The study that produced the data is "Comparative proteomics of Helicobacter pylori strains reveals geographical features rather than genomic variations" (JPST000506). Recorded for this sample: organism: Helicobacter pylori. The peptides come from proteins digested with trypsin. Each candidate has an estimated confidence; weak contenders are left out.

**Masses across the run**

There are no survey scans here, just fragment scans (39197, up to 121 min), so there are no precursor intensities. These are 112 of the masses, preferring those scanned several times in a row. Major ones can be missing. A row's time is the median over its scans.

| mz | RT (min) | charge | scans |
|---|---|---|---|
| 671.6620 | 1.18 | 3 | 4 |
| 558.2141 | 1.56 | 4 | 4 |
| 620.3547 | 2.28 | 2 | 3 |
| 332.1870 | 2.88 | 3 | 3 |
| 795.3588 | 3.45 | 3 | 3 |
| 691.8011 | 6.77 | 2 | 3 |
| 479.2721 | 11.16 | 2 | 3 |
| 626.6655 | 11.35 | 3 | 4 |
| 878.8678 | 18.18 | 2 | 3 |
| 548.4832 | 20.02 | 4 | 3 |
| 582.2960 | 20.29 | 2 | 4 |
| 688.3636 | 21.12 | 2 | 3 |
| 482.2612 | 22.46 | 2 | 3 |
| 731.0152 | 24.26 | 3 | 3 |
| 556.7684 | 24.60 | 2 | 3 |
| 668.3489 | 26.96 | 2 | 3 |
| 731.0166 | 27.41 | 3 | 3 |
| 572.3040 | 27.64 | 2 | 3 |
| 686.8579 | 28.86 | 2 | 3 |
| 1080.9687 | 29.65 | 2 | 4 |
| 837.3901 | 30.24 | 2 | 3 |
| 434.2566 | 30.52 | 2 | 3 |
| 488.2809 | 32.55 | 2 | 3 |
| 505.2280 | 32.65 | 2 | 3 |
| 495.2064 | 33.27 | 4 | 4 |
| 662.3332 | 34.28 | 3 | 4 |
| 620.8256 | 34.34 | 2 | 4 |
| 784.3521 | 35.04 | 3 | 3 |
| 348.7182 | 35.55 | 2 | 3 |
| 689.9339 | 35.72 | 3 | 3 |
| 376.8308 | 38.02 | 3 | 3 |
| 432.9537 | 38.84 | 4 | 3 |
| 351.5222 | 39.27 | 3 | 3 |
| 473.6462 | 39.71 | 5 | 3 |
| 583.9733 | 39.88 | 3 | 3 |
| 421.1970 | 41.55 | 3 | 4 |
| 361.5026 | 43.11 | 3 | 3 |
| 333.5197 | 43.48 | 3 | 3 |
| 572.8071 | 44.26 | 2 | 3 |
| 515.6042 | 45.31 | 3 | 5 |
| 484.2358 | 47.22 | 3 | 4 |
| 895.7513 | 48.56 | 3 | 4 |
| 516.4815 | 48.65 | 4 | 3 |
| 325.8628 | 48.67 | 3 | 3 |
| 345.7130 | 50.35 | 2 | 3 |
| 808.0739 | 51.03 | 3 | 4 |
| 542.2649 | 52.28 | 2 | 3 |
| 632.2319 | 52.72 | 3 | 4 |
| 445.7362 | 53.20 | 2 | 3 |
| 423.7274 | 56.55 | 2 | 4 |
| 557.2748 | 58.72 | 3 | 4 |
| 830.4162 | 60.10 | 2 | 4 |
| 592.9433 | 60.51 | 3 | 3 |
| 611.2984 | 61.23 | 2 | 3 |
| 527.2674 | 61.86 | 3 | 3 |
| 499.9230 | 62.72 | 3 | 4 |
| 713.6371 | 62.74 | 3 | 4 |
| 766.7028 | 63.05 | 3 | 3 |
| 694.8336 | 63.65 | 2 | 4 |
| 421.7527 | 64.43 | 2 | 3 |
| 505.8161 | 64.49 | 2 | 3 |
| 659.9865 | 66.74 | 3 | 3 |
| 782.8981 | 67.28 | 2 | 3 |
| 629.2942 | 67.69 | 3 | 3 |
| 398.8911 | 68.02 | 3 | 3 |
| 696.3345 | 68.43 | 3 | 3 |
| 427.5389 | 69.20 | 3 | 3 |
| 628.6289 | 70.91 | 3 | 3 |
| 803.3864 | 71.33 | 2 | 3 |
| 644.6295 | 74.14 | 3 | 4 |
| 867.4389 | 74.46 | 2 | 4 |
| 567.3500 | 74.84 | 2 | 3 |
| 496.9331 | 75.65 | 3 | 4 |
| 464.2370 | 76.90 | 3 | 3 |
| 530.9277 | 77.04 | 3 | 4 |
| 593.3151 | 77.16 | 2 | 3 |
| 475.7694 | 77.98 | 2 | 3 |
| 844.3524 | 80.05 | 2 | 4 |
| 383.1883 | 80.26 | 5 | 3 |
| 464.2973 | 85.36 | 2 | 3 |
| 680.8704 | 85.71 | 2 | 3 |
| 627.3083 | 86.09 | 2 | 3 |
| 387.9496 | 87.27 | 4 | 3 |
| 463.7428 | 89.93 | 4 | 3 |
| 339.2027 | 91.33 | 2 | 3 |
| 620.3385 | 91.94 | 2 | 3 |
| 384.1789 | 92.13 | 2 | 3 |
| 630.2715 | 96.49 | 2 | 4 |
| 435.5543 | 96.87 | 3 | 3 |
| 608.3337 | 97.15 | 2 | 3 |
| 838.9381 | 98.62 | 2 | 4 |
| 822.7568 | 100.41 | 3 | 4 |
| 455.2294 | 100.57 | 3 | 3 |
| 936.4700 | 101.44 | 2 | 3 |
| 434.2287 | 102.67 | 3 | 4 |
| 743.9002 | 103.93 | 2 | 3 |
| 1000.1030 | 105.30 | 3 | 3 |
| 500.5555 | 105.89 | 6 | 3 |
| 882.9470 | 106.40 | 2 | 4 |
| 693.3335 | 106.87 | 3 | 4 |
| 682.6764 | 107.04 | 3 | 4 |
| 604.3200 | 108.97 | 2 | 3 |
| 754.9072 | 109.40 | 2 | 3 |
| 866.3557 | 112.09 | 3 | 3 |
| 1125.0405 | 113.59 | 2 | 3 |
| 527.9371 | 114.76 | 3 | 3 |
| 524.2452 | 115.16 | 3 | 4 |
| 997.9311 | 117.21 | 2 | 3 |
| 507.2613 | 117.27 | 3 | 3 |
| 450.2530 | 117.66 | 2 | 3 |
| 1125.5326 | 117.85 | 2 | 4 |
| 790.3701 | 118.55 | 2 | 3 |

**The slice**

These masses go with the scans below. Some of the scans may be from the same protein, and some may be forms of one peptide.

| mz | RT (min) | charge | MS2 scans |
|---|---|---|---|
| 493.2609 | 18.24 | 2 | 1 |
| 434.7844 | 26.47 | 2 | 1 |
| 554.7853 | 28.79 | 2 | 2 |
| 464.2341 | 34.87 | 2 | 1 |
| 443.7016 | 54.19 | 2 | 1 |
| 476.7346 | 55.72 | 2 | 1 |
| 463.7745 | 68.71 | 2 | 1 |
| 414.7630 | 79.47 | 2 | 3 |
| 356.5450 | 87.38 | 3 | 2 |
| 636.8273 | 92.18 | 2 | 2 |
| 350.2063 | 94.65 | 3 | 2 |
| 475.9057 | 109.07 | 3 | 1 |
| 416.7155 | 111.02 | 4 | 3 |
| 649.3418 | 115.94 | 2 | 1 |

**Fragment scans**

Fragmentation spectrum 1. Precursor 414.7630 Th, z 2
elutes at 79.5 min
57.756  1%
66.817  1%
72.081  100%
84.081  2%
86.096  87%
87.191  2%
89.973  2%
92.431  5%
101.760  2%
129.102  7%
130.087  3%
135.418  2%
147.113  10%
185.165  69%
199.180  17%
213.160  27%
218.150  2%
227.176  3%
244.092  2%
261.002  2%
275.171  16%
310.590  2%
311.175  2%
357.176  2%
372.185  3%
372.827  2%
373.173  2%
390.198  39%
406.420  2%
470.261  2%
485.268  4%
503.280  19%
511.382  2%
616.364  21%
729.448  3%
Likeliest peptide: VLLE[Carbamidomethyl]GLK (possible, 40%); or VLIE[Carbamidomethyl]GLK (unlikely, 15%); or VIIE[Carbamidomethyl]GLK (unlikely, 15%)
I/L variants: identical fragment masses.
Protein: a variant or close relative of Glutamine--fructose-6-phosphate aminotransferase [isomerizing] (glmS, Q9ZJ94), if the peptide is right
Peak assignments (best match):
y1: 147.113
y4: 503.280
y5: 616.364
y6: 729.448
b2: 213.160
y1-H2O: 129.102
y1-NH3: 130.087
y4-H2O: 485.268
a2: 185.165
LL-CO internal: 199.180
LL internal: 227.176
E[Carbamidomethyl]G internal: 244.092
LE[Carbamidomethyl]G internal: 357.176
LLE[Carbamidomethyl]G internal: 470.261
V immonium: 72.081
K-NH3 immonium: 84.081
L/I immonium: 86.096

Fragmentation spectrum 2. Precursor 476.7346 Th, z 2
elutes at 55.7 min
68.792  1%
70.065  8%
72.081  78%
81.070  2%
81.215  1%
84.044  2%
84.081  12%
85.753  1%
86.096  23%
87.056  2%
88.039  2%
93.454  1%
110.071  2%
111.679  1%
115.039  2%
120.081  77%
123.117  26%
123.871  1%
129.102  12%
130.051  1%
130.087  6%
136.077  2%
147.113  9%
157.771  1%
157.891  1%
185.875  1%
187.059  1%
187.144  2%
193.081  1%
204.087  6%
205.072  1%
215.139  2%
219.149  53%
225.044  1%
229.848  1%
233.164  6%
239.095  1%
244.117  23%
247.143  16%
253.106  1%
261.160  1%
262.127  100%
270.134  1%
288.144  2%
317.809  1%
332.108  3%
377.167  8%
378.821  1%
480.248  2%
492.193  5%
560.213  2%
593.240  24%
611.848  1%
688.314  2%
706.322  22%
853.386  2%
Likeliest peptide: VFITDDDK (confident, 99%)
Protein: Chaperone protein HtpG (htpG, A0AAE7P6Z3)
Peak assignments:
y1: 147.113
y3: 377.167
y4: 492.193
y5: 593.240
y6: 706.322
y7: 853.386
b2: 247.143
y1-H2O: 129.102
y1-NH3: 130.087
y6-H2O: 688.314
a2: 219.149
IT-CO internal: 187.144
IT internal: 215.139
FI-CO internal: 233.164
FI internal: 261.160
TDD internal: 332.108
V immonium: 72.081
K-NH3 immonium: 84.081
L/I immonium: 86.096
D immonium: 88.039
F immonium: 120.081

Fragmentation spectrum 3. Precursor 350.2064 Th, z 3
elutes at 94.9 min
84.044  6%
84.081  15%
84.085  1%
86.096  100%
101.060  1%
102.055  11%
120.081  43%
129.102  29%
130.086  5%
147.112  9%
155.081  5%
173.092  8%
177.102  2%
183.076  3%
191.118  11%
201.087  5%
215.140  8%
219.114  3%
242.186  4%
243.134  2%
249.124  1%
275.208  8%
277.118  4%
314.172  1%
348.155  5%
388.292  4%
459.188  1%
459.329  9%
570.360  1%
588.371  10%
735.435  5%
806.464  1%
Likeliest peptide: IEAFEALKK (confident, 99%)
Protein: 3-phosphoshikimate 1-carboxyvinyltransferase (aroA, A0AAE7P5K7)
Peak assignments:
y1: 147.112
y2: 275.208
y3: 388.292
y4: 459.329
y5: 588.371
y6: 735.435
b2: 243.134
b3: 314.172
y1-H2O: 129.102
y1-NH3: 130.086
y5-H2O: 570.360
a2: 215.140
EA-CO internal: 173.092
EA-H2O internal: 183.076
AF-CO internal: 191.118
EA internal: 201.087
AF internal: 219.114
LK internal: 242.186
FE-CO internal: 249.124
FE internal: 277.118
EAF internal: 348.155
E-H2O immonium: 84.044
K-NH3 immonium: 84.081
L/I immonium: 86.096
E immonium: 102.055
F immonium: 120.081

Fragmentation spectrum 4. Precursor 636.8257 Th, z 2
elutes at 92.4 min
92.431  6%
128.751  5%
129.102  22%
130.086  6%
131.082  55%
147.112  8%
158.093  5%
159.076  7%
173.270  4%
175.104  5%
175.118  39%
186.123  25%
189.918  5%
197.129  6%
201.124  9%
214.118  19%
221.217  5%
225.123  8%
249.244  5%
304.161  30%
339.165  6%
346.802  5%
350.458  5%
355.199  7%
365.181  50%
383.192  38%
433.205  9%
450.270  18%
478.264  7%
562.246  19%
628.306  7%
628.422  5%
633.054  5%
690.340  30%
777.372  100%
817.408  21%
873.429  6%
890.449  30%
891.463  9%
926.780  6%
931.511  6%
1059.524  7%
Likeliest peptide: [Gln->pyro-Glu]-QLGTISKEEER (confident, 99%)
Protein: Glutamine--fructose-6-phosphate aminotransferase [isomerizing] (glmS, Q9ZJ94)
Peak assignments:
y1: 175.118
y2: 304.161
y3: 433.205
y4: 562.246
y5: 690.340
y6: 777.372
y7: 890.449
b2: 225.123
b4: 383.192
y1-NH3: 158.093
y7-NH3: 873.429
b4-H2O: 365.181
b5-H2O: 478.264
a2: 197.129
a4: 355.199
parent-NH3++: 628.306
GT-CO internal: 131.082
GT internal: 159.076
IS internal: 201.124

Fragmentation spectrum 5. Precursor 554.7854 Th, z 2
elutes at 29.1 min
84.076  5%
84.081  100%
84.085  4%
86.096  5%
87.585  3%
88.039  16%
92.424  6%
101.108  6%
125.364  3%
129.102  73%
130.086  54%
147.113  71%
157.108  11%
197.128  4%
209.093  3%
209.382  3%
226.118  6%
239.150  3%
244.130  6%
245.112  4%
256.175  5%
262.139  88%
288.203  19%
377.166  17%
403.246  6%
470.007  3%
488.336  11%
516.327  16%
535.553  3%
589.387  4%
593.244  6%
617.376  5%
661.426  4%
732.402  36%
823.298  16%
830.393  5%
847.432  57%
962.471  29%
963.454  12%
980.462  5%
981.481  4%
Relative to scan 2, the neutral mass is about 156.10 Da heavier. The peaks in common include that scan's y1, y3 and y5. Shifted by that mass: scan 2's b2 to 403.246 (b3 here).
Likeliest peptide: RVFITDDDK (confident, 99%)
Protein: Chaperone protein HtpG (htpG, A0AAE7P6Z3)
Peak assignments:
y1: 147.113
y2: 262.139
y3: 377.166
y5: 593.244
b2: 256.175
b3: 403.246
b4: 516.327
b5: 617.376
b6: 732.402
b7: 847.432
y1-H2O: 129.102
y1-NH3: 130.086
y2-H2O: 244.130
y2-NH3: 245.112
b2-NH3: 239.150
b7-NH3: 830.393
a4: 488.336
K-NH3 immonium: 84.081
L/I immonium: 86.096
D immonium: 88.039
K immonium: 101.108

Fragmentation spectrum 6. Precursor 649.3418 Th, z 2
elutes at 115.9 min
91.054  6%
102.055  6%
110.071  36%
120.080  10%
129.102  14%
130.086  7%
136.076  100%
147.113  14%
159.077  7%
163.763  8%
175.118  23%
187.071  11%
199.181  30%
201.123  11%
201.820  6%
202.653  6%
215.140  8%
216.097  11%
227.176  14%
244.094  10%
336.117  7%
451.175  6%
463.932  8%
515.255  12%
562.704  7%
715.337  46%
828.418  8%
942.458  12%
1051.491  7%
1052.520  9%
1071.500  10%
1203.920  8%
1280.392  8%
Likeliest peptide: LLENIAENPER (confident, 98%)
Protein: type II site-specific deoxyribonuclease (AM496_07385, A0ABD4B4E4)
Peak assignments:
y1: 175.118
y4: 515.255
y6: 715.337
y7: 828.418
y8: 942.458
y9: 1071.500
b2: 227.176
a2: 199.181
E immonium: 102.055

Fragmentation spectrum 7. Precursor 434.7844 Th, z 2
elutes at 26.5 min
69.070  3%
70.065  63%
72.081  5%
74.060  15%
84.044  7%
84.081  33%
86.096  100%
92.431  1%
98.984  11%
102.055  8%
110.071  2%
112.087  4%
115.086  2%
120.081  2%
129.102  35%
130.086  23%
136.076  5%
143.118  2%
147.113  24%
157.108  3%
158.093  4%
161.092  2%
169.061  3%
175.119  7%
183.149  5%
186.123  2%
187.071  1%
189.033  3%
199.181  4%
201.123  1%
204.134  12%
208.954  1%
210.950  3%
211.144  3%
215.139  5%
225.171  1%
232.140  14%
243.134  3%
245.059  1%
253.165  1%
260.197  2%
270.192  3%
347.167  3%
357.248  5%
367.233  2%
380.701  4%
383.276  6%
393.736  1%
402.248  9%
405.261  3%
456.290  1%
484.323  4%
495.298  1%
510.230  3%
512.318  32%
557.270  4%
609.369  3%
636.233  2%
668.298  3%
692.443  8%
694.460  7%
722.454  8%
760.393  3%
Likeliest peptide: RIIEPLK (confident, 98%)
Protein: 3-phosphoshikimate 1-carboxyvinyltransferase (aroA, A0AAE7P5K7)
Peak assignments:
y1: 147.113
y2: 260.197
y3: 357.248
b2: 270.192
b3: 383.276
b4: 512.318
b5: 609.369
b6: 722.454
y1-H2O: 129.102
y1-NH3: 130.086
b2-NH3: 253.165
b4-NH3: 495.298
a4: 484.323
a6: 694.460
PL-CO internal: 183.149
PL internal: 211.144
IE-CO internal: 215.139
IE internal: 243.134
P immonium: 70.065
E-H2O immonium: 84.044
K-NH3 immonium: 84.081
L/I immonium: 86.096
E immonium: 102.055
R-NH3 immonium: 112.087

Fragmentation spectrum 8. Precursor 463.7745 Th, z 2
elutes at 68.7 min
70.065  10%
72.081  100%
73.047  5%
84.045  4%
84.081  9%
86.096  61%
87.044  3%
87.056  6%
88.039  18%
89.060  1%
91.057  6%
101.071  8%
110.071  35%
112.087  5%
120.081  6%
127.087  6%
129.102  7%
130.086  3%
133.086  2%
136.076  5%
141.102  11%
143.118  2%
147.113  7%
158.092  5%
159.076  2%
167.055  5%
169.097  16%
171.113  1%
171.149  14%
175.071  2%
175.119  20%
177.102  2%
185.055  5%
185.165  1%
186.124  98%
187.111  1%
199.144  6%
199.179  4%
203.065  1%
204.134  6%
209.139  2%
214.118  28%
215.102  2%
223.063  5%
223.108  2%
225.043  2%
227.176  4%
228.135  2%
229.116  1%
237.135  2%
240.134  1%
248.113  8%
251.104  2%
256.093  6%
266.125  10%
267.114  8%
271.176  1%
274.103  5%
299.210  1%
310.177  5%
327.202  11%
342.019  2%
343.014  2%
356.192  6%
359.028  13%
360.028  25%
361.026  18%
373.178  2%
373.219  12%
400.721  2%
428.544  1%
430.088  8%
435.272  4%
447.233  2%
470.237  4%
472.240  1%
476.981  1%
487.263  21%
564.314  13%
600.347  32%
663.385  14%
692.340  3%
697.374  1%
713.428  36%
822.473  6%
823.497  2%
Likeliest peptide: NVLLNPTR (confident, 98%)
Protein: 3-phosphoshikimate 1-carboxyvinyltransferase (aroA, A0AAE7P5K7)
Peak assignments:
y1: 175.119
y3: 373.219
y4: 487.263
y5: 600.347
y6: 713.428
b2: 214.118
b3: 327.202
y1-NH3: 158.092
y3-NH3: 356.192
y4-NH3: 470.237
b3-NH3: 310.177
a1: 87.056
a2: 186.124
a3: 299.210
LL-CO internal: 199.179
LL internal: 227.176
LN internal: 228.135
P immonium: 70.065
V immonium: 72.081
L/I immonium: 86.096
R-NH3 immonium: 112.087
Probably mixed in: GAHVEFLR, charge 2, m/z 464.75; its peaks: b3 266.125, y3 435.272, y4 564.314, y5 663.385

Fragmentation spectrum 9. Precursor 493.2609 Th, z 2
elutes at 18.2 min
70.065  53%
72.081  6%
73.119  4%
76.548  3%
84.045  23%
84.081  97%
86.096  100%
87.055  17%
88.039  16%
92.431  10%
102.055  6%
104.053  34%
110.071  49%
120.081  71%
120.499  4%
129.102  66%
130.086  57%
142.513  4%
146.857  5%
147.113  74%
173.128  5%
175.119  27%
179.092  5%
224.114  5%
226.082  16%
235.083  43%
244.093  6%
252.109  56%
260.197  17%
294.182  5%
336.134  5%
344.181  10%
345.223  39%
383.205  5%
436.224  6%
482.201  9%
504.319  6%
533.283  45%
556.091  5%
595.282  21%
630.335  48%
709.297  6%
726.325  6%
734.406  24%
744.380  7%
Likeliest peptide: NHTEIMLK (confident, 99%)
Protein: 3-phosphoshikimate 1-carboxyvinyltransferase (aroA, A0AAE7P5K7)
Peak assignments:
y1: 147.113
y2: 260.197
y4: 504.319
y6: 734.406
b2: 252.109
b4: 482.201
b5: 595.282
b6: 726.325
y1-H2O: 129.102
y1-NH3: 130.086
b2-NH3: 235.083
b3-NH3: 336.134
b6-NH3: 709.297
a1: 87.055
a2: 224.114
TEI internal: 344.181
E-H2O immonium: 84.045
K-NH3 immonium: 84.081
L/I immonium: 86.096
E immonium: 102.055
M immonium: 104.053
H immonium: 110.071

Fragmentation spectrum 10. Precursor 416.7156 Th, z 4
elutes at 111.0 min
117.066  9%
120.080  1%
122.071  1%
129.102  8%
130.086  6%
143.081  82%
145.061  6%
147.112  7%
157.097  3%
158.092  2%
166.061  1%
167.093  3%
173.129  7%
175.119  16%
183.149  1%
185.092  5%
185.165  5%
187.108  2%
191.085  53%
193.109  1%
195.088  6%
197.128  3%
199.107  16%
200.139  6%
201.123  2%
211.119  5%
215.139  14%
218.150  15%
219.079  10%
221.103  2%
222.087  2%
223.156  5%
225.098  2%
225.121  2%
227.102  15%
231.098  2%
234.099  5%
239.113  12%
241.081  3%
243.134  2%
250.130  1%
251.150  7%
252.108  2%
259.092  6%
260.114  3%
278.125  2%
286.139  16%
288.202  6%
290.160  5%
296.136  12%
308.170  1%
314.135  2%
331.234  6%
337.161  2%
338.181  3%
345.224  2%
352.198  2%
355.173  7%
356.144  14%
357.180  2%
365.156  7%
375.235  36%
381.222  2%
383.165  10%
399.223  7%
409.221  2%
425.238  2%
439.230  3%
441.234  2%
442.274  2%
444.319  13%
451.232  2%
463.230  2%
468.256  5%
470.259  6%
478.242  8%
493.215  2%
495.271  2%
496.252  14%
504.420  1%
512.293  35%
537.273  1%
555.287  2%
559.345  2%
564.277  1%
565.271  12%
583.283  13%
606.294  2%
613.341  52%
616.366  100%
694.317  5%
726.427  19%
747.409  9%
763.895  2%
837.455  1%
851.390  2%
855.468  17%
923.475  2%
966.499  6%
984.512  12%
Likeliest peptide: SGTHLSPEEITHSIR (confident, 99%)
Protein: Ferric uptake regulation protein (fur, O25671)
Peak assignments:
y1: 175.119
y2: 288.202
y3: 375.235
y4: 512.293
y5: 613.341
y6: 726.427
y7: 855.468
y8: 984.512
b2: 145.061
b4: 383.165
b5: 496.252
b6: 583.283
y1-NH3: 158.092
y4-NH3: 495.271
y7-H2O: 837.455
y8-H2O: 966.499
b4-H2O: 365.156
b5-H2O: 478.242
b6-H2O: 565.271
a2: 117.066
a4: 355.173
a5: 468.256
parent+++: 555.287
GTH-H2O internal: 278.125
GTH internal: 296.136
SPE internal: 314.135
HLS internal: 338.181
THL internal: 352.198
PEE internal: 356.144
GTHL internal: 409.221
THLS internal: 439.230

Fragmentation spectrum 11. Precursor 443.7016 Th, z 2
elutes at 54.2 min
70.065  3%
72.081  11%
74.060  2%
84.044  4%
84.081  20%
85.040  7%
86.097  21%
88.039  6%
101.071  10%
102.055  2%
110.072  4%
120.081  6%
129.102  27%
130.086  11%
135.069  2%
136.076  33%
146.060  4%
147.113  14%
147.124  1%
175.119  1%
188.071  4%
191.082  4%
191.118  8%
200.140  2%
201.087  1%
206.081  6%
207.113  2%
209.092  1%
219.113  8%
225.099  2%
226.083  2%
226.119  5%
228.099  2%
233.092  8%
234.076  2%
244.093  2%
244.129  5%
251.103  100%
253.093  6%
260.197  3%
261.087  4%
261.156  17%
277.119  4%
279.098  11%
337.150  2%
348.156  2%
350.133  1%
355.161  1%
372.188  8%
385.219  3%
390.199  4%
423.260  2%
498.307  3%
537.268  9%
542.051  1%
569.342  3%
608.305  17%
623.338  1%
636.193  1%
Likeliest peptide: DYAFENK (probable, 90%)
Protein: Glutamine--fructose-6-phosphate aminotransferase [isomerizing] (glmS, Q9ZJ94)
Peak assignments:
y1: 147.113
y2: 261.156
y3: 390.199
y4: 537.268
y5: 608.305
b2: 279.098
b3: 350.133
y1-H2O: 129.102
y1-NH3: 130.086
y2-NH3: 244.129
y3-H2O: 372.188
b2-H2O: 261.087
a1: 88.039
a2: 251.103
AF-CO internal: 191.118
AF internal: 219.113
EN-H2O internal: 226.083
EN internal: 244.093
FE internal: 277.119
AFE internal: 348.156
E-H2O immonium: 84.044
K-NH3 immonium: 84.081
E immonium: 102.055
F immonium: 120.081
Y immonium: 136.076

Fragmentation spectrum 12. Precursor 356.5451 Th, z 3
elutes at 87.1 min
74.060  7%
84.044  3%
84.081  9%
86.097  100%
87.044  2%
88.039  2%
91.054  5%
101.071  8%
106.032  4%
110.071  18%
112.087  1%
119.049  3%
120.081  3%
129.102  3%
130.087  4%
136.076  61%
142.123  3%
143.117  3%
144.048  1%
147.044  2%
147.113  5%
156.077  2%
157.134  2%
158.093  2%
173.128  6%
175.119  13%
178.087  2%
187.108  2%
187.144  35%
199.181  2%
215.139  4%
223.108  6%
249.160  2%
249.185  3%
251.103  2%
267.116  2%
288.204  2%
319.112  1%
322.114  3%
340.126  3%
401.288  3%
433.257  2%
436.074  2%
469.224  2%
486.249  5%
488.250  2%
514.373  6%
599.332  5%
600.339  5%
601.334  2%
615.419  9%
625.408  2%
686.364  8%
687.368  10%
Likeliest peptide: ISDHTLLIR (confident, 99%)
Protein: Glutamine--fructose-6-phosphate aminotransferase [isomerizing] (glmS, Q9ZJ94)
Peak assignments:
y1: 175.119
y2: 288.204
y3: 401.288
y4: 514.373
y5: 615.419
y1-NH3: 158.093
a2: 173.128
SDH-H2O internal: 322.114
SDH internal: 340.126
T immonium: 74.060
L/I immonium: 86.097
D immonium: 88.039
H immonium: 110.071
R-NH3 immonium: 112.087

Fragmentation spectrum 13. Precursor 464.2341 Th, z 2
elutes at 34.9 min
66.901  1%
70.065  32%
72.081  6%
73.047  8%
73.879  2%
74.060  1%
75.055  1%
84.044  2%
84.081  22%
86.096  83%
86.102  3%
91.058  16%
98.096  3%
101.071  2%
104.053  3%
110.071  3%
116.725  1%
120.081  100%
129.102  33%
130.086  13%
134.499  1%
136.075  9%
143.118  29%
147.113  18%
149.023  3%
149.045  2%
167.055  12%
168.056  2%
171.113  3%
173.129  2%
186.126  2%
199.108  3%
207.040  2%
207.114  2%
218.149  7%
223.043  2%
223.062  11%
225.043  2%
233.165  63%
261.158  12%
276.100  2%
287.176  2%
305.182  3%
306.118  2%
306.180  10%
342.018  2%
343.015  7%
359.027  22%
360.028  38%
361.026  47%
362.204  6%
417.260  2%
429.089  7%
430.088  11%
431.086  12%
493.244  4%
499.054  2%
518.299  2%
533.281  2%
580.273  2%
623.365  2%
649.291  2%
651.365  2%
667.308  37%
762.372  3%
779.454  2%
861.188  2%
Likeliest peptide: FISSMGSAK (confident, 99%)
Protein: Molybdopterin biosynthesis protein (BCM300_00784, A0A238GVI4)
Peak assignments:
y1: 147.113
y2: 218.149
y3: 305.182
y4: 362.204
y5: 493.244
y6: 580.273
y7: 667.308
b2: 261.158
y1-H2O: 129.102
y1-NH3: 130.086
y7-H2O: 649.291
a2: 233.165
SMG internal: 276.100
K-NH3 immonium: 84.081
L/I immonium: 86.096
M immonium: 104.053
F immonium: 120.081

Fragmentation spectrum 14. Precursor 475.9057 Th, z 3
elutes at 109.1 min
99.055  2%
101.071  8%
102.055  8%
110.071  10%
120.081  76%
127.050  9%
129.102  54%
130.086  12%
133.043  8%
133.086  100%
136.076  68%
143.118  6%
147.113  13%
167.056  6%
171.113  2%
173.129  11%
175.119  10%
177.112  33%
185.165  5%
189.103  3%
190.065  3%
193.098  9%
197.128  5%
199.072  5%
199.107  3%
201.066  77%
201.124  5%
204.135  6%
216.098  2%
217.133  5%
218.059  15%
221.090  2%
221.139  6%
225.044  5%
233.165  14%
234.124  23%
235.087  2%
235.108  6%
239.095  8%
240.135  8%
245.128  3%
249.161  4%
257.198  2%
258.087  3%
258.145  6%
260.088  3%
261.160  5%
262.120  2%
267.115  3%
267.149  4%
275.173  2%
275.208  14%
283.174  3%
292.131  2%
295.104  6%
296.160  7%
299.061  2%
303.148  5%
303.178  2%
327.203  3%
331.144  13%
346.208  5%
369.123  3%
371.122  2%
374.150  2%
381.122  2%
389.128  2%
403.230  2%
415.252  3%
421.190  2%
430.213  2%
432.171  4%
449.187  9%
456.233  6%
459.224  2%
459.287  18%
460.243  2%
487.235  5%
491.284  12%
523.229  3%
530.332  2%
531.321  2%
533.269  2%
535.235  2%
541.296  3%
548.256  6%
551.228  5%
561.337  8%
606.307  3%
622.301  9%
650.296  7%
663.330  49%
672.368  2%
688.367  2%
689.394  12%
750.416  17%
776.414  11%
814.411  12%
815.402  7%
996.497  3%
Likeliest peptide: C[Carbamidomethyl]GIVGYIGDSEKK (confident, 99%)
Protein: Glutamine--fructose-6-phosphate aminotransferase [isomerizing] (glmS, Q9ZJ94)
Peak assignments:
y1: 147.113
y2: 275.208
y4: 491.284
y5: 606.307
y6: 663.330
y7: 776.414
y9: 996.497
b2: 218.059
b3: 331.144
b4: 430.213
b5: 487.235
b6: 650.296
y1-H2O: 129.102
y1-NH3: 130.086
y2-H2O: 257.198
a1: 133.043
a2: 190.065
a3: 303.148
a6: 622.301
GDS internal: 260.088
GIVG internal: 327.203
GDSE internal: 389.128
E immonium: 102.055
Y immonium: 136.076

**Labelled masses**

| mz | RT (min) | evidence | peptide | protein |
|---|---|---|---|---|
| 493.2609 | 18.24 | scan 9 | NHTEIMLK | aroA |
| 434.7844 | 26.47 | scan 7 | RIIEPLK | aroA |
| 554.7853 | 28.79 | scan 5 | RVFITDDDK | htpG |
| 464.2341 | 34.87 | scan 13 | FISSMGSAK | Molybdopterin biosynthesis protein (A0A238GVI4) |
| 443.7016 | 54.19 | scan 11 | DYAFENK | glmS |
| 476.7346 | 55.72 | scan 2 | VFITDDDK | htpG |
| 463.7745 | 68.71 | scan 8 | NVLLNPTR | aroA |
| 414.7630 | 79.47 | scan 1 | VLLE[Carbamidomethyl]GLK (only a guess) | a variant or close relative of glmS, if the peptide is right |
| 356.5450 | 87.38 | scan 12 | ISDHTLLIR | glmS |
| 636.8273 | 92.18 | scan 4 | [Gln->pyro-Glu]-QLGTISKEEER | glmS |
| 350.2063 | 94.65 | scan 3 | IEAFEALKK | aroA |
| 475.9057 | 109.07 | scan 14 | C[Carbamidomethyl]GIVGYIGDSEKK | glmS |
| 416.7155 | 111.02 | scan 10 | SGTHLSPEEITHSIR | fur |
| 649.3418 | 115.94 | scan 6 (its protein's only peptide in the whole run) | LLENIAENPER | type II site-specific deoxyribonuclease (A0ABD4B4E4) (rests on one peptide) |

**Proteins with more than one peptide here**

- Scans 2 and 5: 2 peptides of Chaperone protein HtpG (htpG, A0AAE7P6Z3). These scans cover residues 308-316 of its 621 residues.
- Scans 3, 7, 8 and 9: 4 peptides of 3-phosphoshikimate 1-carboxyvinyltransferase (aroA, A0AAE7P5K7). These scans cover residues 114-120, 183-190 and 245-261 of its 429 residues.
- Scans 4, 11, 12 and 14: 4 peptides of Glutamine--fructose-6-phosphate aminotransferase [isomerizing] (glmS, Q9ZJ94). These scans cover residues 2-14, 231-237, 375-383 and 413-423 of its 597 residues. Scan 1 may belong here too.